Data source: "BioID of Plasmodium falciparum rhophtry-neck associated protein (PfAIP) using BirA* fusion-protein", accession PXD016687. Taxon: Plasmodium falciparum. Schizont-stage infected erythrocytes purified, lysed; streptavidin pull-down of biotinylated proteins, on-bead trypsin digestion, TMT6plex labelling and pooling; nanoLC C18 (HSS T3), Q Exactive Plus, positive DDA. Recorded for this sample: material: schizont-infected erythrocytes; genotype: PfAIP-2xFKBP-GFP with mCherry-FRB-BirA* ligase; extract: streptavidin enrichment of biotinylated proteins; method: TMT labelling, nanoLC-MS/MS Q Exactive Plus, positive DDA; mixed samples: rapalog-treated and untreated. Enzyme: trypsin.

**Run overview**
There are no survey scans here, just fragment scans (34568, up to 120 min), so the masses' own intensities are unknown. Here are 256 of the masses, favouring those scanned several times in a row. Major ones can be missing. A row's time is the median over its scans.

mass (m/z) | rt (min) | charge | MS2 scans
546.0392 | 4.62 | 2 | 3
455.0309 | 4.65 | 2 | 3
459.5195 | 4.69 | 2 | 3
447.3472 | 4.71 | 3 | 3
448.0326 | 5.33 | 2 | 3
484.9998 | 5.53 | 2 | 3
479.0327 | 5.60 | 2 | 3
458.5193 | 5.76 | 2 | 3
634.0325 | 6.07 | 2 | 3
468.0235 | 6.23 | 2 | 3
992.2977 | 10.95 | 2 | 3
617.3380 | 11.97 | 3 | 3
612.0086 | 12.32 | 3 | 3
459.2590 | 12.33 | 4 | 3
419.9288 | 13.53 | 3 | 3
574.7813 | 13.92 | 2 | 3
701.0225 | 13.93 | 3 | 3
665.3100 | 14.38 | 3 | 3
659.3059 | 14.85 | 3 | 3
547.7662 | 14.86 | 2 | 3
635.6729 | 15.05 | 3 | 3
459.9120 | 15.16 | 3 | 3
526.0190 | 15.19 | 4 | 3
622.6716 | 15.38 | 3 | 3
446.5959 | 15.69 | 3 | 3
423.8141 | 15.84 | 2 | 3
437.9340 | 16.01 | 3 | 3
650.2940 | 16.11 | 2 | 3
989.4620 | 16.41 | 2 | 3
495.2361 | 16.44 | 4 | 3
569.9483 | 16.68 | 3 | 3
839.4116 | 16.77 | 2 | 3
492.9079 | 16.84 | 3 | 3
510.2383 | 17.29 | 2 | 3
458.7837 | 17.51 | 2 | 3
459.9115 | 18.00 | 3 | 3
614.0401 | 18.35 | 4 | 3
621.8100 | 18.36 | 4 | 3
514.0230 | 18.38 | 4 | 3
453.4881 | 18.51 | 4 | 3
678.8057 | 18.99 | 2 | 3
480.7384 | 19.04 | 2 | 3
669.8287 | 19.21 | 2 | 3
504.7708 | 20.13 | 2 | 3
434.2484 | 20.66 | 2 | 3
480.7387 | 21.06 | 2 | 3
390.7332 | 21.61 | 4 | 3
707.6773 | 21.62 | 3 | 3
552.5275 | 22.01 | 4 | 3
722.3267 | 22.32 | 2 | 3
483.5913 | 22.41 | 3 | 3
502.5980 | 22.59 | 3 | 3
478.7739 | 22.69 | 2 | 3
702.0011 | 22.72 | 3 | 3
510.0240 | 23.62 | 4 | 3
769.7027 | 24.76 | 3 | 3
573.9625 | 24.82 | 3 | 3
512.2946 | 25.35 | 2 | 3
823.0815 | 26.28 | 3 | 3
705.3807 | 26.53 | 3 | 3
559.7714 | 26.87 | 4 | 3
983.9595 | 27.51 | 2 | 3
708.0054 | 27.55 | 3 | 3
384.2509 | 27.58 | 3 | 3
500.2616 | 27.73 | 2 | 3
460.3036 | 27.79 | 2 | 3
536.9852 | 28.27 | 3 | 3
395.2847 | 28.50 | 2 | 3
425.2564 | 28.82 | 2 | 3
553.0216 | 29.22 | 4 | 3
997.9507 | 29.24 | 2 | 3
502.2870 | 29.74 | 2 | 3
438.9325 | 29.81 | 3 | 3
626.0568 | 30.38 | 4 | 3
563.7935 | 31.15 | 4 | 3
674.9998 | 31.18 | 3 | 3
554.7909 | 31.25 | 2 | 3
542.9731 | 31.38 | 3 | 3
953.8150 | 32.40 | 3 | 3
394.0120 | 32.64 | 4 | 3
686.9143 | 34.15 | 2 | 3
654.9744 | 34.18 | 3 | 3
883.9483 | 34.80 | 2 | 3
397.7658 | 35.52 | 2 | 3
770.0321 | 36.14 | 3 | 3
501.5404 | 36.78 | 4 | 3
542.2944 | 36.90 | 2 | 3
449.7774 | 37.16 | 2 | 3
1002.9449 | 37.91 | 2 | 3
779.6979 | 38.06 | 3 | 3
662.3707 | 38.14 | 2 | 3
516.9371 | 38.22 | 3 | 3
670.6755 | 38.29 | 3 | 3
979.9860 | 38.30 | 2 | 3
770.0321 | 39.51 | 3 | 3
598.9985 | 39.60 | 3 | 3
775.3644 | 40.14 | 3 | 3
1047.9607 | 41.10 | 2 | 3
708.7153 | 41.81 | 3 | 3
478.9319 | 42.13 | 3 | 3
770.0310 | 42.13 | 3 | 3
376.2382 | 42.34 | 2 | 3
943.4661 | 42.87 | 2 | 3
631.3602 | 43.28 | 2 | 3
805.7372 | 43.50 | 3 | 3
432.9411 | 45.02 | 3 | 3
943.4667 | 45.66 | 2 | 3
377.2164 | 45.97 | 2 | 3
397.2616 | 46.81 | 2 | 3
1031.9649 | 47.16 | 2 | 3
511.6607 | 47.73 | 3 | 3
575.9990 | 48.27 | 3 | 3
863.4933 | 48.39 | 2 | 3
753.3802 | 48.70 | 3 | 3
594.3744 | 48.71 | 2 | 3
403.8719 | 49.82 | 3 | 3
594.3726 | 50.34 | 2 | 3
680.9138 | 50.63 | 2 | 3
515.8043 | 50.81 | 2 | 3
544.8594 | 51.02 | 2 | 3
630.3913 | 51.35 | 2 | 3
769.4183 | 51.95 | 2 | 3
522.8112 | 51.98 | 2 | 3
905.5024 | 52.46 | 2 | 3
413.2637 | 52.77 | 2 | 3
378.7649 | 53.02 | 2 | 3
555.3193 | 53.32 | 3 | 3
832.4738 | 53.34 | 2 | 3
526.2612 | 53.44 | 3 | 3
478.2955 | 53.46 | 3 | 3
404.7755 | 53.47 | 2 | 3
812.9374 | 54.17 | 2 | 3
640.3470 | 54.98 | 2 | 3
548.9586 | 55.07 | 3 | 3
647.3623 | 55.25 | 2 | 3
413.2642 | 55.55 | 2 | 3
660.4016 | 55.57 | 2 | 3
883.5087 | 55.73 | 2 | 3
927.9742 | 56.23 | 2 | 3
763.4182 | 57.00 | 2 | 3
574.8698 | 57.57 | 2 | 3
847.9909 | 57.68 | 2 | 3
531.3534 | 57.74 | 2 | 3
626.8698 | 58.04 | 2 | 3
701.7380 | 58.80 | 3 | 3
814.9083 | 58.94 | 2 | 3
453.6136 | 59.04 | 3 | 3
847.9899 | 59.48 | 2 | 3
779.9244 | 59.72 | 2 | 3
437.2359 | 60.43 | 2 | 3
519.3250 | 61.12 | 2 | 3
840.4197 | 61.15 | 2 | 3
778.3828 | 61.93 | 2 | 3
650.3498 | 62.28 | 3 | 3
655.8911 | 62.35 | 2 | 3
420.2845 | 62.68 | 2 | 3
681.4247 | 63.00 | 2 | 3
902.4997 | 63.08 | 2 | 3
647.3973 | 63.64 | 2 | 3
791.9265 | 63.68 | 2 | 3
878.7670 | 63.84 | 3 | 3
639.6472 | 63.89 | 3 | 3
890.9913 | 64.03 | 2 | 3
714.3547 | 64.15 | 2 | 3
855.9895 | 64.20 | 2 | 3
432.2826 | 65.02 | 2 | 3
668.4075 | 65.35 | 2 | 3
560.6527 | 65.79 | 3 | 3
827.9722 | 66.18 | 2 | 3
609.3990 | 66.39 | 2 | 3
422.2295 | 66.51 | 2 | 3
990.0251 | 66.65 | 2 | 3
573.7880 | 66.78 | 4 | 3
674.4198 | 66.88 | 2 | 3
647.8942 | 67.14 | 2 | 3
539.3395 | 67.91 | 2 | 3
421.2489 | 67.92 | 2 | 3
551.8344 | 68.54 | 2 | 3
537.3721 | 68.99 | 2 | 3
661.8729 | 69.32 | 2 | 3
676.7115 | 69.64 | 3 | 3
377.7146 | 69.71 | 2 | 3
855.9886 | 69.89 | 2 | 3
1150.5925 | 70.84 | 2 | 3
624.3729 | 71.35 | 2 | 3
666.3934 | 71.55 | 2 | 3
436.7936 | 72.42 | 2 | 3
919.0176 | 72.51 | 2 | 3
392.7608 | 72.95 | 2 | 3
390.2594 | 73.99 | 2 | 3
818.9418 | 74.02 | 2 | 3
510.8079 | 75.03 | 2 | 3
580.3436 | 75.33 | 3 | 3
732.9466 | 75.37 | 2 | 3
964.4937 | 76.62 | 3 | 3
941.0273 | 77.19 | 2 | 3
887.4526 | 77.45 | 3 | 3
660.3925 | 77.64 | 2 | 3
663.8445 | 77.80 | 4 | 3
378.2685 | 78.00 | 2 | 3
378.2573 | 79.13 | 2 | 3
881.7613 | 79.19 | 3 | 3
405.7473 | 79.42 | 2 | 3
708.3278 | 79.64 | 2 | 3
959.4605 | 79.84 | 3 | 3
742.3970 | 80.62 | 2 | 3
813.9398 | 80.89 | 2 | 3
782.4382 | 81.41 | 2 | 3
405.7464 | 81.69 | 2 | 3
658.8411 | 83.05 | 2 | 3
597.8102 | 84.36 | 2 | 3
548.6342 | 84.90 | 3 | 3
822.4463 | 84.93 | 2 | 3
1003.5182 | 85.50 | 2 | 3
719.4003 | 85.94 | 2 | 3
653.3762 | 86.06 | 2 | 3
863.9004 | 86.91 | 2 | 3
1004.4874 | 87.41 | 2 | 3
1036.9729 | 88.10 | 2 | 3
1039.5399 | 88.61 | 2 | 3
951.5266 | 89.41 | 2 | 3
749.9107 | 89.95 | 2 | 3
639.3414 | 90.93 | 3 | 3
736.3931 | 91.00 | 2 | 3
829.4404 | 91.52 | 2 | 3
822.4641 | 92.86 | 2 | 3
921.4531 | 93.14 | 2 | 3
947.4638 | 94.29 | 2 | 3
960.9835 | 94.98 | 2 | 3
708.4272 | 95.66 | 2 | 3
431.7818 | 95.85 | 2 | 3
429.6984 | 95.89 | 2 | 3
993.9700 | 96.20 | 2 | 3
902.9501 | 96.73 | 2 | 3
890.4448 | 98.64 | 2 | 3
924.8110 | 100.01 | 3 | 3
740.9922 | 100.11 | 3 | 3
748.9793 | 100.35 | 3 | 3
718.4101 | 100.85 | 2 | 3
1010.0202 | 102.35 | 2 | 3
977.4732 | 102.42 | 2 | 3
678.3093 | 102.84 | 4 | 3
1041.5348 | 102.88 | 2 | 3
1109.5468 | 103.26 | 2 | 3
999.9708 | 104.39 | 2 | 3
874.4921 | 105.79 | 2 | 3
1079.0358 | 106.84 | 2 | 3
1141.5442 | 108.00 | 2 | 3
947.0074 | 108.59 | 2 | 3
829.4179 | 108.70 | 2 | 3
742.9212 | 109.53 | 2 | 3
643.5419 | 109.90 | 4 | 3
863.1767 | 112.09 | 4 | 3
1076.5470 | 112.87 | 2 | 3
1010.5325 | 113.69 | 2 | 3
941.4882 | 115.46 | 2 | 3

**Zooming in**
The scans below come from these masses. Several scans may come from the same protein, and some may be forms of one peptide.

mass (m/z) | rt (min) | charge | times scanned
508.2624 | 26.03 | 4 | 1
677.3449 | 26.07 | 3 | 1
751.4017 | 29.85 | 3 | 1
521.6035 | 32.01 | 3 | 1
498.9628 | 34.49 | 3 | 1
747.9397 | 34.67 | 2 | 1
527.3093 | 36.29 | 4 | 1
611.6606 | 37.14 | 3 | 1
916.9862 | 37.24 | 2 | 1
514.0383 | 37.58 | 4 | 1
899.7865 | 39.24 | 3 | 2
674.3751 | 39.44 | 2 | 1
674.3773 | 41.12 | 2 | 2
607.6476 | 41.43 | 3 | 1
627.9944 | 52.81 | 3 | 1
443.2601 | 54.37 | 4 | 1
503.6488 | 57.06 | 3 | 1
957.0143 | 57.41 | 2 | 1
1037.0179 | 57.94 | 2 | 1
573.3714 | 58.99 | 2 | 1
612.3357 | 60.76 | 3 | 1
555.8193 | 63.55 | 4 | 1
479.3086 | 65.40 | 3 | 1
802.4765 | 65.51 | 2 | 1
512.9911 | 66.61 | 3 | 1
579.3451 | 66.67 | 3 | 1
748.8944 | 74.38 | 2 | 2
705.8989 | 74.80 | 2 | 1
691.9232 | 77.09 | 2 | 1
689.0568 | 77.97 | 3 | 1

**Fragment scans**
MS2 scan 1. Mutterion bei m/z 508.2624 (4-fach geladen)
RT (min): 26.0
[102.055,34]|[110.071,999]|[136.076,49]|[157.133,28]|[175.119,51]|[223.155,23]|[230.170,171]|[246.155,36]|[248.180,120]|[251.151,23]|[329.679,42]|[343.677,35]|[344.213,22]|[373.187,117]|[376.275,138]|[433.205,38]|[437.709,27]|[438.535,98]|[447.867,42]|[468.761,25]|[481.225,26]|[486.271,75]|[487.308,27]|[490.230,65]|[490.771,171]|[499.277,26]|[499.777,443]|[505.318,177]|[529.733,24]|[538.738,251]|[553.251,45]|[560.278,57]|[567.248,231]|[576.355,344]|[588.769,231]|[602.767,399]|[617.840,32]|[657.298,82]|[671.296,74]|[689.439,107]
Fragment ions: y1 (376.275) | y2 (505.318) | y3 (576.355) | y4 (689.439) | b2^2+ (251.151) | b4^2+ (373.187) | b5^2+ (437.709) | b6^2+ (481.225) | b7^2+ (538.738) | b8^2+ (567.248) | b9^2+ (602.767) | b10^2+ (671.296) | b10^3+ (447.867) | y2-18 (487.308) | b7-18^2+ (529.733) | imm E (102.055) | imm H (110.071) | cleaved tag (230.170)
Call: (tmt)-DREDESN(deam)GAHLAEK(tmt) (98%)
Source protein: COPI associated protein (PF3D7_1409400, Q8IM01)

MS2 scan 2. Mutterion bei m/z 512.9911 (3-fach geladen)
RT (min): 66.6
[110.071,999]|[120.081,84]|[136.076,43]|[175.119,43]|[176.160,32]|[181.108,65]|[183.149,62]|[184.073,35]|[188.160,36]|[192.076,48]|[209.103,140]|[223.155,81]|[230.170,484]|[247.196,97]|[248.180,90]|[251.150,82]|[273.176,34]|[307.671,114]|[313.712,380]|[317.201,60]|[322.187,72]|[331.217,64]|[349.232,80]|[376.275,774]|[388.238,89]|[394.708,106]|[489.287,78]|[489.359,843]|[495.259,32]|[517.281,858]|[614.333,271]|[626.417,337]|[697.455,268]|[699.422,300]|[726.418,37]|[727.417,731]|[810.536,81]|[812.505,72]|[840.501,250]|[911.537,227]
Fragment ions: y1 (376.275) | y2 (489.359) | y3 (626.417) | y3^2+ (313.712) | y4 (697.455) | y4^2+ (349.232) | y5 (810.536) | b1 (331.217) | b2 (388.238) | b3 (517.281) | b4 (614.333) | b5 (727.417) | b6 (840.501) | b7 (911.537) | a3 (489.287) | a5 (699.422) | a6 (812.505) | int AH-28 (181.108) | int AH (209.103) | int HL-28 (223.155) | int HL (251.150) | int IAH (322.187) | imm H (110.071) | cleaved tag (230.170)
Call: (tmt)-TGEPIIAHLK(tmt) (99%)
Source protein: T-complex protein 1 subunit zeta (PF3D7_0608700, C6KST5)

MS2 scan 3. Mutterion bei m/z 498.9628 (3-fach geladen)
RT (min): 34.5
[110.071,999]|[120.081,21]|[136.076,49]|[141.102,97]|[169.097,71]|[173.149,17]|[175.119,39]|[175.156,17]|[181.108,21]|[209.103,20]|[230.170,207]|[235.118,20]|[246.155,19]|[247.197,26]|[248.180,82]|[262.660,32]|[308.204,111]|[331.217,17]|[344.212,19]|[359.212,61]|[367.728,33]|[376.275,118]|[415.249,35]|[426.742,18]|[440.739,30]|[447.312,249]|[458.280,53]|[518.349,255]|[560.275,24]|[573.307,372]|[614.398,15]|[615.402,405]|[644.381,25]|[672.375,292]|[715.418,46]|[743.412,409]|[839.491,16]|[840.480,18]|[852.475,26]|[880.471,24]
Fragment ions: y1 (376.275) | y2 (447.312) | y3 (518.349) | y4 (615.402) | y4^2+ (308.204) | b1 (359.212) | b2 (458.280) | b3 (573.307) | b4 (672.375) | b5 (743.412) | b6 (880.471) | b6^2+ (440.739) | a1 (331.217) | a4 (644.381) | a5 (715.418) | a6 (852.475) | int PA-28 (141.102) | int PA (169.097) | int AH-28 (181.108) | int AH (209.103) | int HP (235.118) | imm H (110.071) | cleaved tag (230.170)
Call: (tmt)-EVDVAHPAAK(tmt) (99%)
Source protein: T-complex protein 1 subunit gamma (PF3D7_1229500, Q8I5C4)

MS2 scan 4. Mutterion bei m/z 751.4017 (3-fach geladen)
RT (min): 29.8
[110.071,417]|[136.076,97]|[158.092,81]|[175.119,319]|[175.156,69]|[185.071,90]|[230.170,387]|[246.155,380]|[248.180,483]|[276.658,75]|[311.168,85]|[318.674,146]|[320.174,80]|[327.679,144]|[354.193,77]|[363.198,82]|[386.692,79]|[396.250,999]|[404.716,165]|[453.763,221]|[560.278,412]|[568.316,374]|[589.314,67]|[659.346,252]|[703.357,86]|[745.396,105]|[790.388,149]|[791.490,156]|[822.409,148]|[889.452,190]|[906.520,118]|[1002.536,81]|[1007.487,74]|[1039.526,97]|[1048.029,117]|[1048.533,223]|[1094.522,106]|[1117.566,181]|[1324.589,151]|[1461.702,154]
Fragment ions: y1 (175.119) | y5 (791.490) | y5^2+ (396.250) | y6 (906.520) | y6^2+ (453.763) | y8^2+ (568.316) | b4 (589.314) | b5 (703.357) | b6 (790.388) | b7 (889.452) | b8 (1002.536) | b9 (1117.566) | b12 (1461.702) | y1-17 (158.092) | precursor-18^3+ (745.396) | cleaved tag (230.170)
Call: (tmt)-STGNNSVIDTQN(deam)GTTK(tmt)R (99%)
Source protein: diphosphoinositol-pentakisphosphate 1-kinase (PF3D7_1430300, Q8ILG1)

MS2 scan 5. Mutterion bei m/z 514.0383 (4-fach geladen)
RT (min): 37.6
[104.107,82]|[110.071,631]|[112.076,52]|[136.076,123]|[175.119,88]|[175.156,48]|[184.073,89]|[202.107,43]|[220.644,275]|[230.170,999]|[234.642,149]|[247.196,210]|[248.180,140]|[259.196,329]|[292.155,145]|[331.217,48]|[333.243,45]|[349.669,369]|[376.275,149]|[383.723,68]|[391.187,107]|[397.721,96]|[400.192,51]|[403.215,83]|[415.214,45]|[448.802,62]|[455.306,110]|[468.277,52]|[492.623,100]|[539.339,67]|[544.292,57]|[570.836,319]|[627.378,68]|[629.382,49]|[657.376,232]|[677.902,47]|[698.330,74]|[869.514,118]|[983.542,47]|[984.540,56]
Fragment ions: y1 (376.275) | y2 (539.339) | y3^2+ (448.802) | y5^2+ (570.836) | y6^2+ (627.378) | y7^2+ (677.902) | b1 (331.217) | b2 (468.277) | b2^2+ (234.642) | b3^2+ (292.155) | b4 (698.330) | b4^2+ (349.669) | b5^2+ (400.192) | b5-18^2+ (391.187) | imm H (110.071) | imm Y (136.076) | cleaved tag (230.170)
Call: (tmt)-THDDTIDEK(tmt)YK(tmt) isolated at M+1 (99%)
Source protein: Uncharacterized protein (PF3D7_0212500, O96205)

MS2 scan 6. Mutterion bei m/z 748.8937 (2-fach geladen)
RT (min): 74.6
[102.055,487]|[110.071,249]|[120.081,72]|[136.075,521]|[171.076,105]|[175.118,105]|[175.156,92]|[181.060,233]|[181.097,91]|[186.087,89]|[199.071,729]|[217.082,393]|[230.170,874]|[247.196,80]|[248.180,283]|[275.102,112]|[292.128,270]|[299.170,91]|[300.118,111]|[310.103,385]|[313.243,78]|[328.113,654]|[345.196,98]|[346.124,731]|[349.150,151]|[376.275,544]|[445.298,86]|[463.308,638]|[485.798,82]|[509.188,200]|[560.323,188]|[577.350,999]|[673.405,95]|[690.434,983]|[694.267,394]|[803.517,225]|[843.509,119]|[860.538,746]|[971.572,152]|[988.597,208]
Fragment ions: y1 (376.275) | y2 (463.308) | y3 (577.350) | y4 (690.434) | y5 (803.517) | y6 (860.538) | y7 (988.597) | b2 (217.082) | b3 (346.124) | b4 (509.188) | b6 (694.267) | y2-18 (445.298) | y3-17 (560.323) | y4-17 (673.405) | y6-17 (843.509) | y7-17 (971.572) | y7-18^2+ (485.798) | b2-18 (199.071) | b3-18 (328.113) | a1 (102.055) | int QG (186.087) | int YQ (292.128) | int QGL (299.170) | int YQG (349.150) | imm Y (136.075) | cleaved tag (230.170)
Call: (ac)-SSEYQGLLNSK(tmt) (99%)
Source protein: COPI associated protein (PF3D7_1409400, Q8IM01)

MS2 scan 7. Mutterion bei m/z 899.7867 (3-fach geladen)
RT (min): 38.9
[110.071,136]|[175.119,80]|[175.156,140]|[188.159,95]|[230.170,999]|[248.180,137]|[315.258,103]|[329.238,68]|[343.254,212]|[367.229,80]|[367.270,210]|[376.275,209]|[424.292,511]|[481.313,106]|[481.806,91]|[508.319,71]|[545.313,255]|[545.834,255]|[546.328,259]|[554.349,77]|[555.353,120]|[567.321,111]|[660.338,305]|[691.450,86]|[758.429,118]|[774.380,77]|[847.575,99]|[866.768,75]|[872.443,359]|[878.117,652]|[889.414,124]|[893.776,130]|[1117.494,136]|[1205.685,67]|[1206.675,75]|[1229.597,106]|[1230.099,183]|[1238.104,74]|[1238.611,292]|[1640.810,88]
Fragment ions: y1 (376.275) | y2^2+ (367.270) | y3 (847.575) | y3^2+ (424.292) | y4^2+ (481.313) | y5^2+ (545.834) | y6 (1205.685) | b1 (343.254) | b3 (545.313) | b4 (660.338) | b5 (774.380) | b6 (889.414) | b8 (1117.494) | a1 (315.258) | precursor-64^3+ (878.117) | precursor-17^3+ (893.776) | cleaved tag (230.170)
Call: (tmt)-LSDDNN(deam)NNNM(ox)IDENNK(tmt)K(tmt) isolated at M+1 (75%) / (tmt)-LSDDNN(deam)NNNM(ox)IDEN(deam)NK(tmt)K(tmt) (10%)
Source protein: Myosin-specific chaperone UNC, putative (PF3D7_1420200, Q8ILP8), if the peptide is right

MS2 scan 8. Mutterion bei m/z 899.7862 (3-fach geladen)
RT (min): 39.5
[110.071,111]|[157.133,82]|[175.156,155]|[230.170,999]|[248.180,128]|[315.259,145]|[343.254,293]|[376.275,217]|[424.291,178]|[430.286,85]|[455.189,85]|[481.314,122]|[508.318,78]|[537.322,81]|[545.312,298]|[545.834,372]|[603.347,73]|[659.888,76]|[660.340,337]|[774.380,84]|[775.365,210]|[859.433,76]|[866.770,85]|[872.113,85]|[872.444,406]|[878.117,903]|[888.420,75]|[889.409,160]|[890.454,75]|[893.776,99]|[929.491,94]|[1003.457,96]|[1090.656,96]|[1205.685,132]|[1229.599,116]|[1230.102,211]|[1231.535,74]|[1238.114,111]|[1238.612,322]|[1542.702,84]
Fragment ions: y1 (376.275) | y3^2+ (424.291) | y4^2+ (481.314) | y5 (1090.656) | y5^2+ (545.834) | y6 (1205.685) | y6^2+ (603.347) | y7^2+ (659.888) | b1 (343.254) | b2 (430.286) | b3 (545.312) | b4 (660.340) | b5 (775.365) | b6 (889.409) | b7 (1003.457) | b9 (1231.535) | y5-17^2+ (537.322) | a1 (315.259) | precursor-64^3+ (878.117) | precursor-17^3+ (893.776) | cleaved tag (230.170)
Call: (tmt)-LSDDN(deam)NNNNM(ox)IDENNK(tmt)K(tmt) isolated at M+1 (85%)
Source protein: Myosin-specific chaperone UNC, putative (PF3D7_1420200, Q8ILP8)

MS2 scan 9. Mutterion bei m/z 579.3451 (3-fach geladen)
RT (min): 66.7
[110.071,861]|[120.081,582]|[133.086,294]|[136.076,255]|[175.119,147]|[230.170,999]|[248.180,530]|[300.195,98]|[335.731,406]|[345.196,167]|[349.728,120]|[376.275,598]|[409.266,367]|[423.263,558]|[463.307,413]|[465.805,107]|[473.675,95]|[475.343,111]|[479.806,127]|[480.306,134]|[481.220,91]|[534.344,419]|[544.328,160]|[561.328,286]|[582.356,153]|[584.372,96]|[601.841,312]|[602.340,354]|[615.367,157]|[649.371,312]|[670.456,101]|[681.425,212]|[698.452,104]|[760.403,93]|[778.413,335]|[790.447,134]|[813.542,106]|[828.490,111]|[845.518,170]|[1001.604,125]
Fragment ions: y1 (376.275) | y2 (463.307) | y3 (534.344) | y4 (649.371) | y5 (778.413) | b3^2+ (300.195) | b4 (698.452) | b4^2+ (349.728) | b5 (845.518) | b5^2+ (423.263) | b6^2+ (479.806) | b7^2+ (544.328) | b8^2+ (601.841) | y5-18 (760.403) | b3-17 (582.356) | b4-17 (681.425) | b5-17 (828.490) | a4 (670.456) | imm F (120.081) | cleaved tag (230.170) | b6^2+ iso1 (480.306) | b8^2+ iso1 (602.340)
Call: (tmt)-RVNVFIEDASK(tmt) (99%)
Source protein: Spermidine synthase (spds, Q9NFS5)

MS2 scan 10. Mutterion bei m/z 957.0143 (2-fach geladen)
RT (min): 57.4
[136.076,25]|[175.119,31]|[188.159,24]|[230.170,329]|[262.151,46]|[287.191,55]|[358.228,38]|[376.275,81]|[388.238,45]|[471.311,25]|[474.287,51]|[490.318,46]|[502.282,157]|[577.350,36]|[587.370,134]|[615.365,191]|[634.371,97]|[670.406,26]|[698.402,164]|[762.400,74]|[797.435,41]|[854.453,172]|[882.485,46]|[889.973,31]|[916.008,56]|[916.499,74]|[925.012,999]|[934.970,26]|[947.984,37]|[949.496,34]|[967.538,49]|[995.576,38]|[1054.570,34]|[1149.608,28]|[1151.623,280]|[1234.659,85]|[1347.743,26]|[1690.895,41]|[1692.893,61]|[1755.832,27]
Fragment ions: y1 (376.275) | y2 (490.318) | y3 (577.350) | y4 (634.371) | y5 (797.435) | y6 (854.453) | y7 (967.538) | y8 (1054.570) | y9 (1151.623) | b1 (287.191) | b2 (388.238) | b3 (502.282) | b4 (615.365) | b5 (762.400) | y10-64 (1234.659) | y11-64 (1347.743) | b5-64 (698.402) | b7-64 (882.485) | b8-64 (995.576) | a3 (474.287) | a4 (587.370) | precursor-64^2+ (925.012) | imm Y (136.076) | cleaved tag (230.170)
Call: (tmt)-GTNLM(ox)PSIGYGSNK(tmt) (99%)
Source protein: 60S ribosomal protein L32 (PF3D7_0903900, Q8I3B0)

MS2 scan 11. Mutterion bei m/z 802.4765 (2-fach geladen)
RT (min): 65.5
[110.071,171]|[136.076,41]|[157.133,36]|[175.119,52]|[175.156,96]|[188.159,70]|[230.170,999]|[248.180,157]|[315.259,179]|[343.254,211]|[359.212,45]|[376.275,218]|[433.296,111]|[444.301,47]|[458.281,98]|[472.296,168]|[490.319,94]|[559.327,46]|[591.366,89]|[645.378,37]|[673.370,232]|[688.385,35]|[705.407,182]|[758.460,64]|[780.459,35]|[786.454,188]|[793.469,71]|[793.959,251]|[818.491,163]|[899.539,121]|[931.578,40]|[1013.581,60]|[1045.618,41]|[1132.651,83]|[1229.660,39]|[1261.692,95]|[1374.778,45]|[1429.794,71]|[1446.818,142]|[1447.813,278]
Fragment ions: y1 (376.275) | y2 (490.319) | y3 (591.366) | y4 (705.407) | y5 (818.491) | y6 (931.578) | y7 (1045.618) | y8 (1132.651) | y9 (1261.692) | b1 (343.254) | b2 (472.296) | b3 (559.327) | b4 (673.370) | b5 (786.454) | b6 (899.539) | b7 (1013.581) | y4-17 (688.385) | a1 (315.259) | a2 (444.301) | a4 (645.378) | a5 (758.460) | precursor-18^2+ (793.469) | precursor-17^2+ (793.959) | cleaved tag (230.170)
Call: (tmt)-IESNIINTNK(tmt) (99%)
Source protein: Uncharacterized protein (PF3D7_1237500, Q8I548)

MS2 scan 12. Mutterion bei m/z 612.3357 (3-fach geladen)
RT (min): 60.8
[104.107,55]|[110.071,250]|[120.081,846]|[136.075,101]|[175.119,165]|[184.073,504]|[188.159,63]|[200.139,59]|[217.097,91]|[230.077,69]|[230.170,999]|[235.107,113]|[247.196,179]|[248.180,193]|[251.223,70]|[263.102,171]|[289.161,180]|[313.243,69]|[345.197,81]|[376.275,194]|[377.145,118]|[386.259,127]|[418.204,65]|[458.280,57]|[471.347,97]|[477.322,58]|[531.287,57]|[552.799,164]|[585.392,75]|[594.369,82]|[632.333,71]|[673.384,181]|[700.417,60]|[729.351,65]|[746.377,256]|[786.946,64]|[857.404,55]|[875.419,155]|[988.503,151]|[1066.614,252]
Fragment ions: y1 (175.119) | y2 (289.161) | y3 (418.204) | y4 (531.287) | y5 (632.333) | y6 (746.377) | y7 (875.419) | y8 (988.503) | y9^2+ (673.384) | y11^2+ (786.946) | b2 (263.102) | b3 (377.145) | y6-17 (729.351) | y7-18 (857.404) | a2 (235.107) | int DN (230.077) | int IK(tmt) (471.347) | int NIK(tmt) (585.392) | int DNIK(tmt) (700.417) | imm F (120.081) | cleaved tag (230.170)
Call: FDNIK(tmt)LENTIENR (99%)
Source protein: Fructose-bisphosphate aldolase (FBPA, P14223)

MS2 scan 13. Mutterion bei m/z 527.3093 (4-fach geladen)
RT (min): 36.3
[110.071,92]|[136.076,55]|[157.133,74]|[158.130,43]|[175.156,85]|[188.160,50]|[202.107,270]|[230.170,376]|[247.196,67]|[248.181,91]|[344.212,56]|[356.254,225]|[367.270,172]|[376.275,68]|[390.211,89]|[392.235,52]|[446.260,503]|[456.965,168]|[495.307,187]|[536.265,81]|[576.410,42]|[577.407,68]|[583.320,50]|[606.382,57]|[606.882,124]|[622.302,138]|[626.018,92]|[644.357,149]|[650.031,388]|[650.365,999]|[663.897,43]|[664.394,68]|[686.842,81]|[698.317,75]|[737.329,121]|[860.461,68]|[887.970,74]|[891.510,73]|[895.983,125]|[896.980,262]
Fragment ions: y1 (376.275) | y2^2+ (367.270) | y5^3+ (456.965) | y6^3+ (495.307) | b1 (344.212) | b3 (622.302) | b4 (737.329) | b7^2+ (686.842) | imm Y (136.076) | cleaved tag (230.170)
Call: (tmt)-NYDDK(tmt)YDK(tmt)K(tmt) isolated at M+1 (98%)
Source protein: Ran-binding protein, putative (PF3D7_1353400, Q8IDG6)

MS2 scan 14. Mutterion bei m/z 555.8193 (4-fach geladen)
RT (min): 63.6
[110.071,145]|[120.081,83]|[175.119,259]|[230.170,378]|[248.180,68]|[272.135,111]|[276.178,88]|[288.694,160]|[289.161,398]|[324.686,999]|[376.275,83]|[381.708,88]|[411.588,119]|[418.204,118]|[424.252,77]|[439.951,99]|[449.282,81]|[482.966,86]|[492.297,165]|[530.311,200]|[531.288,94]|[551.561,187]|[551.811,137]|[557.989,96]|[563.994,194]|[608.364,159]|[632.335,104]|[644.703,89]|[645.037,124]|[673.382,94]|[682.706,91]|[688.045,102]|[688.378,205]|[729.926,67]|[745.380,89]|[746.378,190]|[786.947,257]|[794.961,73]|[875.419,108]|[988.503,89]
Compared with scan 12, the neutral mass is about 385.26 Da heavier. Shared peaks include scan 12's y3, y4, y5, y6, y7, y8, y9^2+ and y11^2+.
Fragment ions: y1 (175.119) | y2 (289.161) | y3 (418.204) | y4 (531.288) | y5 (632.335) | y6 (746.378) | y7 (875.419) | y8 (988.503) | y9^2+ (673.382) | y10^2+ (729.926) | y11^2+ (786.947) | b3^2+ (324.686) | b4^2+ (381.708) | b6^3+ (411.588) | b7^3+ (449.282) | b8^3+ (492.297) | b9^2+ (794.961) | b9^3+ (530.311) | b10^3+ (563.994) | b12^3+ (644.703) | y2-17 (272.135) | b4-17 (745.380) | b6-17^2+ (608.364) | precursor-17^4+ (551.561) | imm F (120.081) | cleaved tag (230.170) | precursor-17^4+ iso1 (551.811) | b12^3+ iso1 (645.037)
Call: (tmt)-RFDNIK(tmt)LENTIENR (99%)
Source protein: Fructose-bisphosphate aldolase (FBPA, P14223)

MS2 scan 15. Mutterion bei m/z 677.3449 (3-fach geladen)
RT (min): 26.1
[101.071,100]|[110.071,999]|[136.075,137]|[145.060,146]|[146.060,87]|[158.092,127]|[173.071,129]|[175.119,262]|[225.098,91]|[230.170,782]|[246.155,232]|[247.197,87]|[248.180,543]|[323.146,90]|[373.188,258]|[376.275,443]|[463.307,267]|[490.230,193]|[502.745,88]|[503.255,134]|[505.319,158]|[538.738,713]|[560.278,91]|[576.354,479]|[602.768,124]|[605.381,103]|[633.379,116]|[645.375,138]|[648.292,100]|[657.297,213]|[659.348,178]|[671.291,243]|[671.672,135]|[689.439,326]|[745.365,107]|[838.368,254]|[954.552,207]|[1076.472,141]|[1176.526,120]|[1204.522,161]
Same neutral mass as scan 1, in a different charge state and at about the same time. The peaks in common include that scan's b4^2+, b7^2+, b9^2+, b10^2+, y1, y2, y3 and y4.
Fragment ions: y1 (376.275) | y2 (505.319) | y3 (576.354) | y4 (689.439) | y7 (954.552) | b4 (745.365) | b4^2+ (373.188) | b7 (1076.472) | b7^2+ (538.738) | b9 (1204.522) | b9^2+ (602.768) | b10^2+ (671.291) | a9 (1176.526) | precursor-17^3+ (671.672) | imm H (110.071) | cleaved tag (230.170)
Call: (tmt)-DREDESN(deam)GAHLAEK(tmt) (99%)
Source protein: COPI associated protein (PF3D7_1409400, Q8IM01)

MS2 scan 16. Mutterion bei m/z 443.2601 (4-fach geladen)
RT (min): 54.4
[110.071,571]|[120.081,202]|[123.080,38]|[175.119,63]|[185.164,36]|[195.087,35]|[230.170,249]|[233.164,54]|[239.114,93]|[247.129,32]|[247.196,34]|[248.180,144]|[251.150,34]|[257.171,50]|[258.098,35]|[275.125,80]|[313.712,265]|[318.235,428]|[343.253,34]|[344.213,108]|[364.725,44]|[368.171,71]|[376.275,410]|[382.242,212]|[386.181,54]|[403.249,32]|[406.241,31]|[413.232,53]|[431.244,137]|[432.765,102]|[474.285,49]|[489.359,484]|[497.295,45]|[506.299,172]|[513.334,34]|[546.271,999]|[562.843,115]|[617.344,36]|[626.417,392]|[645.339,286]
Fragment ions: y1 (376.275) | y2 (489.359) | y3 (626.417) | y3^2+ (313.712) | y4^2+ (382.242) | y5^2+ (432.765) | y6^2+ (506.299) | y7^2+ (562.843) | b1 (344.213) | b2 (431.244) | b3 (546.271) | b4 (645.339) | y6-18^2+ (497.295) | b2-18 (413.232) | a2 (403.249) | a4 (617.344) | int TH (239.114) | int HH-28 (247.129) | int HL (251.150) | int HH (275.125) | int FTH-18 (368.171) | int FTH (386.181) | imm H (110.071) | imm F (120.081) | cleaved tag (230.170)
Call: (tmt)-NSDVIFTHHLK(tmt) isolated at M+1 (99%)
Source protein: Uncharacterized protein (PF3D7_0212500, O96205)

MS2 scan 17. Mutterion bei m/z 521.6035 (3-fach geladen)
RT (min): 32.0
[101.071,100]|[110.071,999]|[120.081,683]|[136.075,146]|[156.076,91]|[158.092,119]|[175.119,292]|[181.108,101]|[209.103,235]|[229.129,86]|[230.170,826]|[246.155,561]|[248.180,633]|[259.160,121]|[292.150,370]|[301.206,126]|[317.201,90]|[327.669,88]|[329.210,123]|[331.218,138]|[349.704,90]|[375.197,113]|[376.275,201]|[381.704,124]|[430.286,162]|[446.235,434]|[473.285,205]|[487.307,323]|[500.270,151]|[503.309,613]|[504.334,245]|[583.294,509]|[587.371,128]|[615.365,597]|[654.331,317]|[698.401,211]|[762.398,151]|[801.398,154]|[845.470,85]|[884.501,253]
Fragment ions: y1 (175.119) | y2 (246.155) | y3 (375.197) | y4 (446.235) | y5 (583.294) | y5^2+ (292.150) | y6 (654.331) | y6^2+ (327.669) | y7 (801.398) | b1 (331.218) | b2 (430.286) | b3 (487.307) | b4 (615.365) | b5 (762.398) | y1-17 (158.092) | y2-17 (229.129) | b5-64 (698.401) | b6-64 (845.470) | a4 (587.371) | precursor-64^3+ (500.270) | int AH-28 (181.108) | int AH (209.103) | imm Q (101.071) | imm H (110.071) | imm F (120.081) | cleaved tag (230.170)
Call: (tmt)-TVGQM(ox)FAHAEAR (99%)
Source protein: diphosphoinositol-pentakisphosphate 1-kinase (PF3D7_1430300, Q8ILG1)

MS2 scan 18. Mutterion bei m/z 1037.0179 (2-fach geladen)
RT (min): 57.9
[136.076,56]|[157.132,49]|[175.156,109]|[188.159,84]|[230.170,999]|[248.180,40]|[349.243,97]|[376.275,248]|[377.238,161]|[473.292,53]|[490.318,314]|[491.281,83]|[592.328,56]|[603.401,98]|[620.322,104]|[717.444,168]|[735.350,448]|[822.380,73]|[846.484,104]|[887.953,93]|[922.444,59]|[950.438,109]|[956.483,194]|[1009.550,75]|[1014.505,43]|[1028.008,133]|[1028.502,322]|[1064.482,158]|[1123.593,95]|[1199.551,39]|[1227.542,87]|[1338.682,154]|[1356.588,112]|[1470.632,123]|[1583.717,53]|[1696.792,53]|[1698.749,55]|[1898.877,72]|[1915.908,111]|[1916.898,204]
Fragment ions: y1 (376.275) | y2 (490.318) | y3 (603.401) | y4 (717.444) | y5 (846.484) | y6 (1009.550) | y7 (1123.593) | y9 (1338.682) | y12 (1696.792) | b1 (377.238) | b2 (491.281) | b3 (620.322) | b4 (735.350) | b5 (822.380) | b6 (950.438) | b7 (1064.482) | b8 (1227.542) | b9 (1356.588) | b10 (1470.632) | b11 (1583.717) | y2-17 (473.292) | a1 (349.243) | a3 (592.328) | a6 (922.444) | a8 (1199.551) | precursor-18^2+ (1028.008) | precursor-17^2+ (1028.502) | imm Y (136.076) | cleaved tag (230.170)
Call: (tmt)-FNEDSQNYENINK(tmt) (99%)
Source protein: Ran-binding protein, putative (PF3D7_1353400, Q8IDG6)

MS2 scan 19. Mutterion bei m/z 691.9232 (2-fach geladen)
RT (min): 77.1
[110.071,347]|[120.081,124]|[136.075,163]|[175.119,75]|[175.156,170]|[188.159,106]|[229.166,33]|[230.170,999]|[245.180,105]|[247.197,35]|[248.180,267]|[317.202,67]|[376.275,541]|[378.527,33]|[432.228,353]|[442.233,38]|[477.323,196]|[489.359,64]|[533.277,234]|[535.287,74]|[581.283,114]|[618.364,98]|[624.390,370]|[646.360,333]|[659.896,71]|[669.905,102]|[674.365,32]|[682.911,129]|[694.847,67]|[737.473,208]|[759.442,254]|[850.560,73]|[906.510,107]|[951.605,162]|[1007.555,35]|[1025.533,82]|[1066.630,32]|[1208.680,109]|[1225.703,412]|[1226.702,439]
Fragment ions: y1 (376.275) | y2 (477.323) | y3 (624.390) | y4 (737.473) | y5 (850.560) | y6 (951.605) | y7 (1066.630) | b1 (317.202) | b2 (432.228) | b3 (533.277) | b4 (646.360) | b5 (759.442) | b6 (906.510) | b7 (1007.555) | a4 (618.364) | precursor-18^2+ (682.911) | imm F (120.081) | cleaved tag (230.170)
Call: (tmt)-SDTIIFTK(tmt) (99%)
Source protein: Uncharacterized protein (PF3D7_0212500, O96205)

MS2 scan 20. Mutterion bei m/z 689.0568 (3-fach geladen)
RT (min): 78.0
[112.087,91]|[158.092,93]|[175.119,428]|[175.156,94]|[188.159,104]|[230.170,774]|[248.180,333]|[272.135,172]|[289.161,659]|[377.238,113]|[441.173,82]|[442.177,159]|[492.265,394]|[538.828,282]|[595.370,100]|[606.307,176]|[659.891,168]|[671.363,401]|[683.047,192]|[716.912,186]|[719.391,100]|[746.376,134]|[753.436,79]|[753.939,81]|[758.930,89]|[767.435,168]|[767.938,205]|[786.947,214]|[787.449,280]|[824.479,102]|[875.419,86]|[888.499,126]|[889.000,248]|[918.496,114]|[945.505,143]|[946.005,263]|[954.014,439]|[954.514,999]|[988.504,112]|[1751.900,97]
Fragment ions: y1 (175.119) | y2 (289.161) | y6 (746.376) | y7 (875.419) | y8 (988.504) | y11^2+ (786.947) | b1 (377.238) | b2 (492.265) | b3 (606.307) | b4 (719.391) | b5^2+ (538.828) | b6^2+ (595.370) | b7^2+ (659.891) | b8^2+ (716.912) | b9^2+ (767.435) | b11^2+ (888.499) | y1-17 (158.092) | y2-17 (272.135) | precursor-17^3+ (683.047) | imm R-17 (112.087) | cleaved tag (230.170) | b9^2+ iso1 (767.938) | y11^2+ iso1 (787.449) | b11^2+ iso1 (889.000)
Call: (tmt)-FDNIK(tmt)LENTIENR isolated at M+1 (99%)
Source protein: Fructose-bisphosphate aldolase (FBPA, P14223)

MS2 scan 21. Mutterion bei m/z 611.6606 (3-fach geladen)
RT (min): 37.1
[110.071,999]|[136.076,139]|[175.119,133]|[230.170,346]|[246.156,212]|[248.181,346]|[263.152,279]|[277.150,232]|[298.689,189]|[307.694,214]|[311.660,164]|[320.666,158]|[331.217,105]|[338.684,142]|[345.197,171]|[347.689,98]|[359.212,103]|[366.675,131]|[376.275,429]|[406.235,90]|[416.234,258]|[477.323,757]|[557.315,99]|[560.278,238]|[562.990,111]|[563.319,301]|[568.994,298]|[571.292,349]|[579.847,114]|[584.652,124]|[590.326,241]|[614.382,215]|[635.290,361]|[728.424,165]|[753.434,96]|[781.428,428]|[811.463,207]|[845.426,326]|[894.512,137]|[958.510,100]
Fragment ions: y1 (376.275) | y2 (477.323) | y3 (614.382) | y3^2+ (307.694) | y4 (728.424) | b1 (359.212) | b3 (635.290) | b5 (845.426) | b6 (958.510) | y3-18^2+ (298.689) | y5-64 (811.463) | b3-64 (571.292) | b5-64 (781.428) | b6-64 (894.512) | a1 (331.217) | precursor-64^3+ (590.326) | imm H (110.071) | cleaved tag (230.170)
Call: (tmt)-EM(ox)EPLIM(ox)NHTK(tmt) (99%)
Source protein: 60S ribosomal protein L32 (PF3D7_0903900, Q8I3B0)

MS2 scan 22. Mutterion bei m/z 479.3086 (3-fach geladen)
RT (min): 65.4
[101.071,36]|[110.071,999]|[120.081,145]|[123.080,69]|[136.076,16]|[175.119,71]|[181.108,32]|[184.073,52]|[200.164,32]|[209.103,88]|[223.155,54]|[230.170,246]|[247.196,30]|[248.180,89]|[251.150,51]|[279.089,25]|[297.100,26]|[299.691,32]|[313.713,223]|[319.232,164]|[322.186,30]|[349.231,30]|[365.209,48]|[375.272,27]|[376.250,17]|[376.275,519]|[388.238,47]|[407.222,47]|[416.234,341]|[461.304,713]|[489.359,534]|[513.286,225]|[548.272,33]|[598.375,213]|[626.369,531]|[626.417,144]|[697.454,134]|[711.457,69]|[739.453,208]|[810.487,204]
Against scan 2, this peptide measures about 101.05 Da lighter. Recurring here: that scan's y1, y2, y3, y3^2+, y4 and y4^2+. Shifted by that mass: that scan's b3 to 416.234 (b2 here), b4 to 513.286 (b3 here), b5 to 626.369 (b4 here), b6 to 739.453 (b5 here), b7 to 810.487 (b6 here).
Fragment ions: y1 (376.275) | y2 (489.359) | y3 (626.417) | y3^2+ (313.713) | y4 (697.454) | y4^2+ (349.231) | b2 (416.234) | b3 (513.286) | b4 (626.369) | b5 (739.453) | b6 (810.487) | a2 (388.238) | a4 (598.375) | a5 (711.457) | int AH-28 (181.108) | int AH (209.103) | int HL-28 (223.155) | int HL (251.150) | int IAH (322.186) | imm H (110.071) | cleaved tag (230.170)
Call: (tmt)-GEPIIAHLK(tmt) (99%)
Source protein: T-complex protein 1 subunit zeta (PF3D7_0608700, C6KST5)

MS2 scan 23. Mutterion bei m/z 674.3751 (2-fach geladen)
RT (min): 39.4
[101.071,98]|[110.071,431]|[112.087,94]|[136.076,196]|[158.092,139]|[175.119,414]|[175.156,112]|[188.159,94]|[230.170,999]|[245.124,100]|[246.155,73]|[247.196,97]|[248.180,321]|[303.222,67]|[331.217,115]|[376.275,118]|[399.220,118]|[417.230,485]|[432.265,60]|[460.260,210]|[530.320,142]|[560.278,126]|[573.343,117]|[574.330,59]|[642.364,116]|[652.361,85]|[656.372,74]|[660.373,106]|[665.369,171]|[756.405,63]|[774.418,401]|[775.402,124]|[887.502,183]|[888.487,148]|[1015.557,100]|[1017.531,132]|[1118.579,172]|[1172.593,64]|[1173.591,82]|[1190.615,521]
Fragment ions: y1 (175.119) | y5 (574.330) | y7 (775.402) | y8 (888.487) | y9 (1017.531) | b1 (331.217) | b2 (460.260) | b3 (573.343) | b4 (660.373) | b5 (774.418) | b6 (887.502) | b7 (1015.557) | y1-17 (158.092) | y2-17 (245.124) | b4-18 (642.364) | b5-18 (756.405) | a1 (303.222) | a2 (432.265) | precursor-18^2+ (665.369) | imm Q (101.071) | imm R-17 (112.087) | cleaved tag (230.170)
Call: (tmt)-TQ(deam)LSNIQASR (99%)
Source protein: T-complex protein 1 subunit gamma (PF3D7_1229500, Q8I5C4)

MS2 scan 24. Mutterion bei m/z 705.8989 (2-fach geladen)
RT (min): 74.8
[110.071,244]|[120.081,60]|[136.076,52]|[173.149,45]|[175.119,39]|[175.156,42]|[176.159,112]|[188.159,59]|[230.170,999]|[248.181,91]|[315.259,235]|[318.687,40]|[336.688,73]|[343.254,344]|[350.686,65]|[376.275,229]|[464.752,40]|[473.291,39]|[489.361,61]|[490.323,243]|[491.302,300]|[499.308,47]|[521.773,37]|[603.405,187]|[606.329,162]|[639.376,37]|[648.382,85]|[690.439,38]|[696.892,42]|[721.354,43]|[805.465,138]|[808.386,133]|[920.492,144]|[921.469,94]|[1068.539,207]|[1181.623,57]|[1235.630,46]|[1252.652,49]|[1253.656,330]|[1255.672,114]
Fragment ions: y2 (491.302) | y3 (606.329) | y4 (721.354) | y5 (808.386) | y6 (921.469) | y7 (1068.539) | b1 (343.254) | b2 (490.323) | b3 (603.405) | b4 (690.439) | b5 (805.465) | b6 (920.492) | b7^2+ (639.376) | y2-18 (473.291) | a1 (315.259) | precursor-18^2+ (696.892) | imm F (120.081) | cleaved tag (230.170)
Call: (tmt)-IFISDDK(tmt)D (99%)
Source protein: Apical membrane antigen 1 (ama1, M1VGH1)

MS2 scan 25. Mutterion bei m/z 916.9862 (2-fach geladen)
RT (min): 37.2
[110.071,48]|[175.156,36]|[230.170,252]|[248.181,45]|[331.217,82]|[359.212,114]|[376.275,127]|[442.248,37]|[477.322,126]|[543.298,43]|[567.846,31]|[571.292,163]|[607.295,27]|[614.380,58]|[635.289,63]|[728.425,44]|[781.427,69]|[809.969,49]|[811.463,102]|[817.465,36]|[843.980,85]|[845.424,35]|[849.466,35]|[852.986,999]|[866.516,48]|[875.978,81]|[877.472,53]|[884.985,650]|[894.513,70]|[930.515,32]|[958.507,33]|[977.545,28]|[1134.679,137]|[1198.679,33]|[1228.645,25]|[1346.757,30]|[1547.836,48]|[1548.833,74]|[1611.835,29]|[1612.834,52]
The same neutral mass as scan 21, at another charge and at about the same time. The peaks in common include scan 21's b1, b3, b5, b6, y1, y2, y3 and y4.
Fragment ions: y1 (376.275) | y2 (477.322) | y3 (614.380) | y4 (728.425) | y8 (1198.679) | b1 (359.212) | b3 (635.289) | b5 (845.424) | b6 (958.507) | y5-64 (811.463) | y8-64 (1134.679) | b2-64 (442.248) | b3-64 (571.292) | b5-64 (781.427) | b6-64 (894.513) | a1 (331.217) | a3 (607.295) | a6 (930.515) | precursor-64^2+ (884.985) | imm H (110.071) | cleaved tag (230.170)
Call: (tmt)-EM(ox)EPLIM(ox)NHTK(tmt) (99%)
Source protein: 60S ribosomal protein L32 (PF3D7_0903900, Q8I3B0)

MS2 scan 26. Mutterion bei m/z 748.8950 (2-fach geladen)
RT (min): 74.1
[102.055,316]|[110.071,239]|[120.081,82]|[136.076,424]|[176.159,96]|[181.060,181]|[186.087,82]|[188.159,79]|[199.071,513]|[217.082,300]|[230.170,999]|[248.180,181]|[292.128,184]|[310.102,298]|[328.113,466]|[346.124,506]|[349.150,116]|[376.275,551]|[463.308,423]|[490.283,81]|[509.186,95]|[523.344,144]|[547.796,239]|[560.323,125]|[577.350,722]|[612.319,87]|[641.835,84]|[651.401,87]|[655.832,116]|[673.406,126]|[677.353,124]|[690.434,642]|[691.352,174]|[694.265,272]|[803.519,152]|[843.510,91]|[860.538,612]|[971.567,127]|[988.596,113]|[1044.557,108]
Same precursor as scan 6. The peaks in common include scan 6's b6, y1, y2, y3, y4, y5, y6 and y7.
Fragment ions: y1 (376.275) | y2 (463.308) | y3 (577.350) | y4 (690.434) | y5 (803.519) | y6 (860.538) | y7 (988.596) | b2 (217.082) | b3 (346.124) | b4 (509.186) | b6 (694.265) | y3-17 (560.323) | y4-17 (673.406) | y6-17 (843.510) | y7-17 (971.567) | b2-18 (199.071) | b3-18 (328.113) | a1 (102.055) | int QG (186.087) | int YQ (292.128) | int YQG (349.150) | imm Y (136.076) | cleaved tag (230.170)
Call: (ac)-SSEYQGLLNSK(tmt) (99%)
Source protein: COPI associated protein (PF3D7_1409400, Q8IM01)

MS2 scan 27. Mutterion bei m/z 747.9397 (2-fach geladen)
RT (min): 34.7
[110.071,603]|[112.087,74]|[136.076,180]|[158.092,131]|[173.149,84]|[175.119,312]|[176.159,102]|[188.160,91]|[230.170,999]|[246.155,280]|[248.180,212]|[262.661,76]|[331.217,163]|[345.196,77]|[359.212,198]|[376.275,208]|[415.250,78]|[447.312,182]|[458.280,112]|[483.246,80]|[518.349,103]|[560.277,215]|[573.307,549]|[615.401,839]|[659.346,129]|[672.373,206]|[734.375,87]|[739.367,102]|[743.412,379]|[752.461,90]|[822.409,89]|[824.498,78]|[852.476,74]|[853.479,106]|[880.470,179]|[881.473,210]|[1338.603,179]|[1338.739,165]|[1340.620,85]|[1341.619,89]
The same neutral mass as scan 3, in a different charge state and at about the same time. Shared peaks include that scan's b3, b4, b5, b6, y1, y2, y3 and y4.
Fragment ions: y1 (376.275) | y2 (447.312) | y3 (518.349) | y4 (615.401) | y5 (752.461) | b1 (359.212) | b2 (458.280) | b3 (573.307) | b4 (672.373) | b5 (743.412) | b6 (880.470) | a1 (331.217) | a6 (852.476) | imm H (110.071) | cleaved tag (230.170)
Call: (tmt)-EVDVAHPAAK(tmt) (99%)
Source protein: T-complex protein 1 subunit gamma (PF3D7_1229500, Q8I5C4)

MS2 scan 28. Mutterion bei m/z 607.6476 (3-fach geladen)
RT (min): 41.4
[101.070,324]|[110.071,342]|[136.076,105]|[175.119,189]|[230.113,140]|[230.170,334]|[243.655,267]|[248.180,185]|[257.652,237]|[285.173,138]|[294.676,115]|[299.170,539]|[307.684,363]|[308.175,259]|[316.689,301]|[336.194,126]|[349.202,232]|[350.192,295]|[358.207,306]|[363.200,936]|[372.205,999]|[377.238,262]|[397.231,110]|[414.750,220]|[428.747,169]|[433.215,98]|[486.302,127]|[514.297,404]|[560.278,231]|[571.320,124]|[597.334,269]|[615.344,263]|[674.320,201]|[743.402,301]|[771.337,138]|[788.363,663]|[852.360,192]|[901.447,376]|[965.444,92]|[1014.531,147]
Fragment ions: y1 (175.119) | y7 (852.360) | y8 (965.444) | b1 (377.238) | b2 (514.297) | b2^2+ (257.652) | b3 (615.344) | b3^2+ (308.175) | b4 (743.402) | b4^2+ (372.205) | b5^2+ (428.747) | y5-64 (560.278) | y6-64 (674.320) | y7-64 (788.363) | y8-64 (901.447) | y9-64 (1014.531) | b3-18 (597.334) | b3-18^2+ (299.170) | b4-18^2+ (363.200) | a2 (486.302) | int TQ (230.113) | imm Q (101.070) | imm H (110.071) | cleaved tag (230.170)
Call: (tmt)-FHTQIINNTM(ox)NSR (90%)
Source protein: Protein transport protein SEC31 (PF3D7_0214100, O96221)

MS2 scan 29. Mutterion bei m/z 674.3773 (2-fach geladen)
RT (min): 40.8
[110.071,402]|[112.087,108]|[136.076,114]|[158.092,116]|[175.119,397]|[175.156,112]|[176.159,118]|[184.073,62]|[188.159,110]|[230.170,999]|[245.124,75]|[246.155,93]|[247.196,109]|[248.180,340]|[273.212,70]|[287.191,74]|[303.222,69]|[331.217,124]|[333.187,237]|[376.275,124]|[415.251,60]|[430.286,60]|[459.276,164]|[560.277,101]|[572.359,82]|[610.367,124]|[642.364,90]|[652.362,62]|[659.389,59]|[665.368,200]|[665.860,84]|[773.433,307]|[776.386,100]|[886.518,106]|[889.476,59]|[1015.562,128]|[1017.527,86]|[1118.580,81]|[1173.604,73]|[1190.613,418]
Same precursor as scan 23. A modification may sit on another residue here, which would move the fragments between the two sites. Shared peaks include that scan's b1, b7, y1 and y9.
Fragment ions: y1 (175.119) | y3 (333.187) | y7 (776.386) | y8 (889.476) | y9 (1017.527) | b1 (331.217) | b2 (459.276) | b3 (572.359) | b4 (659.389) | b5 (773.433) | b6 (886.518) | b7 (1015.562) | y1-17 (158.092) | y2-17 (245.124) | b4-17 (642.364) | a1 (303.222) | precursor-18^2+ (665.368) | precursor-17^2+ (665.860) | imm R-17 (112.087) | cleaved tag (230.170)
Call: (tmt)-TQLSNIQ(deam)ASR (99%)
Source protein: T-complex protein 1 subunit gamma (PF3D7_1229500, Q8I5C4)

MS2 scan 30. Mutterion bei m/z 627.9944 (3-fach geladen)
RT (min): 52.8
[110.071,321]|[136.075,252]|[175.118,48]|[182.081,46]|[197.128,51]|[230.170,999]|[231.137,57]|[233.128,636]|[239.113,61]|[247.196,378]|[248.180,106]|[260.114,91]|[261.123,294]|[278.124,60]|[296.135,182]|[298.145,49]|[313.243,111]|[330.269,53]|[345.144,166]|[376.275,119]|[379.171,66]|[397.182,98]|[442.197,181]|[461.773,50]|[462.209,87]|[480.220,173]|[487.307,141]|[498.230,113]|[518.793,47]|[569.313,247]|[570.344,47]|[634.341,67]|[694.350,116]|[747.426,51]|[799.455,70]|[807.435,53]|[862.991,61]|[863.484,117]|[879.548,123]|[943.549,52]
Fragment ions: y1 (182.081) | y2 (345.144) | y3 (442.197) | y4 (799.455) | b3 (296.135) | b4 (397.182) | b5 (498.230) | b6^2+ (298.145) | b7 (694.350) | b8 (807.435) | b3-18 (278.124) | b4-18 (379.171) | b5-18 (480.220) | int M(ox)EK(tmt) (634.341) | int LM(ox)EK(tmt) (747.426) | int PVLM(ox)EK(tmt) (943.549) | imm H (110.071) | imm Y (136.075) | cleaved tag (230.170)
Call: ASHTTPVLM(ox)EK(tmt)PYY (99%)
Source protein: Apical membrane antigen 1 (ama1, M1VGH1)

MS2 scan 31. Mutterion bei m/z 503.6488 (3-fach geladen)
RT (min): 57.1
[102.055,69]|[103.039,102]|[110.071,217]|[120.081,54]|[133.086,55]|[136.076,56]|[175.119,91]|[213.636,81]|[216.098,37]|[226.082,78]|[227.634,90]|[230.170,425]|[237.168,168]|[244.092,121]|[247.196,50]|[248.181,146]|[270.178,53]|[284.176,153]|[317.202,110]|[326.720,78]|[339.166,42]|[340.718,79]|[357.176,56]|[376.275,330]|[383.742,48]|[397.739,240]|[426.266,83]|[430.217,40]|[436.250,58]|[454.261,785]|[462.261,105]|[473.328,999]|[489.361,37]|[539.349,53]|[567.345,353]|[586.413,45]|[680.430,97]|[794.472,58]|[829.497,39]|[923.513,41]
Fragment ions: y1 (376.275) | y2 (473.328) | y2^2+ (237.168) | y3 (586.413) | y5 (829.497) | b1 (317.202) | b2 (454.261) | b2^2+ (227.634) | b3 (567.345) | b3^2+ (284.176) | b4 (680.430) | b4^2+ (340.718) | b5 (794.472) | b5^2+ (397.739) | b6 (923.513) | b6^2+ (462.261) | b2-18 (436.250) | a2 (426.266) | a3 (539.349) | int NE-28 (216.098) | int NE-18 (226.082) | int NE (244.092) | int INE-18 (339.166) | int INE (357.176) | imm E (102.055) | imm H (110.071) | cleaved tag (230.170)
Call: (tmt)-SHIINELPK(tmt) (99%)
Source protein: Uncharacterized protein (PF3D7_0212500, O96205)

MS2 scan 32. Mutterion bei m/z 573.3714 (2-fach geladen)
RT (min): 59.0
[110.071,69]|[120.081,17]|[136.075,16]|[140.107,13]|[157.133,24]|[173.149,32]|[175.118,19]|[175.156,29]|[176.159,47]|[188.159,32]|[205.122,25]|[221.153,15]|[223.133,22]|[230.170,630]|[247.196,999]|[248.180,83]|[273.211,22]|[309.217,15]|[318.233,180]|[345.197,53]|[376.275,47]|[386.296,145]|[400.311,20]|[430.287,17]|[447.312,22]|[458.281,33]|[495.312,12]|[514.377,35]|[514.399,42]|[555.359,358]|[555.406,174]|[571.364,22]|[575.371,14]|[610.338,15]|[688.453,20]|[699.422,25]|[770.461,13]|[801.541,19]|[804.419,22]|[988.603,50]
Fragment ions: y1 (376.275) | y2 (447.312) | y4 (575.371) | y5 (688.453) | y6 (801.541) | b1 (345.197) | b2 (458.281) | b3 (571.364) | b5 (699.422) | b6 (770.461) | a2 (430.287) | cleaved tag (230.170)
Call: (tmt)-DILGAAK(tmt) (90%)
Source protein: ATP-dependent RNA helicase (C0KUE7)

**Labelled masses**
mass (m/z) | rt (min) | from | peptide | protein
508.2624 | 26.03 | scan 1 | (tmt)-DREDESN(deam)GAHLAEK(tmt) | COPI associated protein (Q8IM01)
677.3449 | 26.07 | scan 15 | (tmt)-DREDESN(deam)GAHLAEK(tmt) | COPI associated protein (Q8IM01)
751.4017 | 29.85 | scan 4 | (tmt)-STGNNSVIDTQN(deam)GTTK(tmt)R | diphosphoinositol-pentakisphosphate 1-kinase (Q8ILG1)
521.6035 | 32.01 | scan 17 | (tmt)-TVGQM(ox)FAHAEAR | diphosphoinositol-pentakisphosphate 1-kinase (Q8ILG1)
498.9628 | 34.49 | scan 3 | (tmt)-EVDVAHPAAK(tmt) | T-complex protein 1 subunit gamma (Q8I5C4)
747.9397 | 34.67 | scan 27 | (tmt)-EVDVAHPAAK(tmt) | T-complex protein 1 subunit gamma (Q8I5C4)
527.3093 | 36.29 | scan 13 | (tmt)-NYDDK(tmt)YDK(tmt)K(tmt) isolated at M+1 | Ran-binding protein, putative (Q8IDG6)
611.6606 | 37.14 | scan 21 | (tmt)-EM(ox)EPLIM(ox)NHTK(tmt) | 60S ribosomal protein L32 (Q8I3B0)
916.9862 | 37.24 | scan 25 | (tmt)-EM(ox)EPLIM(ox)NHTK(tmt) | 60S ribosomal protein L32 (Q8I3B0)
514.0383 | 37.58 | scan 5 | (tmt)-THDDTIDEK(tmt)YK(tmt) isolated at M+1 | Uncharacterized protein (O96205)
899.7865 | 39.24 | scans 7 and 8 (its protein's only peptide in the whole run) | (tmt)-LSDDN(deam)NNNNM(ox)IDENNK(tmt)K(tmt) isolated at M+1 | Myosin-specific chaperone UNC, putative (Q8ILP8) (rests on one peptide)
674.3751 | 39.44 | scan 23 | (tmt)-TQ(deam)LSNIQASR | T-complex protein 1 subunit gamma (Q8I5C4)
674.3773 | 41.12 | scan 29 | (tmt)-TQLSNIQ(deam)ASR | T-complex protein 1 subunit gamma (Q8I5C4)
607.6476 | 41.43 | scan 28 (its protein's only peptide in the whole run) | (tmt)-FHTQIINNTM(ox)NSR | Protein transport protein SEC31 (O96221) (rests on one peptide)
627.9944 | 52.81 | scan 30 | ASHTTPVLM(ox)EK(tmt)PYY | ama1
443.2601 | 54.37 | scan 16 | (tmt)-NSDVIFTHHLK(tmt) isolated at M+1 | Uncharacterized protein (O96205)
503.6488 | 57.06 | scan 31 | (tmt)-SHIINELPK(tmt) | Uncharacterized protein (O96205)
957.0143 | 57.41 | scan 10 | (tmt)-GTNLM(ox)PSIGYGSNK(tmt) | 60S ribosomal protein L32 (Q8I3B0)
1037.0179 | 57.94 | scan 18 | (tmt)-FNEDSQNYENINK(tmt) | Ran-binding protein, putative (Q8IDG6)
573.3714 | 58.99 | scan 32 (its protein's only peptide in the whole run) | (tmt)-DILGAAK(tmt) | ATP-dependent RNA helicase (C0KUE7) (rests on one peptide)
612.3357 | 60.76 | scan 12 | FDNIK(tmt)LENTIENR | FBPA
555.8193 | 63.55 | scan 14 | (tmt)-RFDNIK(tmt)LENTIENR | FBPA
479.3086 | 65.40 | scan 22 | (tmt)-GEPIIAHLK(tmt) | T-complex protein 1 subunit zeta (C6KST5)
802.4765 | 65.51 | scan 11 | (tmt)-IESNIINTNK(tmt) | Uncharacterized protein (Q8I548)
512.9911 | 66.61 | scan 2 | (tmt)-TGEPIIAHLK(tmt) | T-complex protein 1 subunit zeta (C6KST5)
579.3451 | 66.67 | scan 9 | (tmt)-RVNVFIEDASK(tmt) | spds
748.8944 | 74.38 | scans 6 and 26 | (ac)-SSEYQGLLNSK(tmt) | COPI associated protein (Q8IM01)
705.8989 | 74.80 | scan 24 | (tmt)-IFISDDK(tmt)D | ama1
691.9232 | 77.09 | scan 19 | (tmt)-SDTIIFTK(tmt) | Uncharacterized protein (O96205)
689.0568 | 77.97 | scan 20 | (tmt)-FDNIK(tmt)LENTIENR isolated at M+1 | FBPA

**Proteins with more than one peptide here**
- Scans 1, 6, 15 and 26: 2 peptides of COPI associated protein (PF3D7_1409400, Q8IM01). These scans cover residues 2-26 of its 262 residues.
- Scans 2 and 22: 2 peptides of T-complex protein 1 subunit zeta (PF3D7_0608700, C6KST5). These scans cover residues 494-503 of its 543 residues.
- Scans 3, 23, 27 and 29: 2 peptides of T-complex protein 1 subunit gamma (PF3D7_1229500, Q8I5C4). These scans cover residues 23-32 and 70-79 of its 542 residues.
- Scans 4 and 17: 2 peptides of diphosphoinositol-pentakisphosphate 1-kinase (PF3D7_1430300, Q8ILG1). These scans cover residues 245-256 and 2087-2103 of its 2657 residues.
- Scans 5, 16, 19 and 31: 4 peptides of Uncharacterized protein (PF3D7_0212500, O96205). These scans cover residues 1067-1074, 1246-1256, 2950-2958 and 3094-3104 of its 3990 residues.
- Scans 10, 21 and 25: 2 peptides of 60S ribosomal protein L32 (PF3D7_0903900, Q8I3B0). These scans cover residues 48-61 and 81-91 of its 131 residues.
- Scans 12, 14 and 20: 2 peptides of Fructose-bisphosphate aldolase (FBPA, P14223). These scans cover residues 49-62 of its 369 residues.
- Scans 13 and 18: 2 peptides of Ran-binding protein, putative (PF3D7_1353400, Q8IDG6). These scans cover residues 134-142 and 626-638 of its 1164 residues.
- Scans 24 and 30: 2 peptides of Apical membrane antigen 1 (ama1, M1VGH1). These scans cover residues 479-486 and 609-622 of its 622 residues.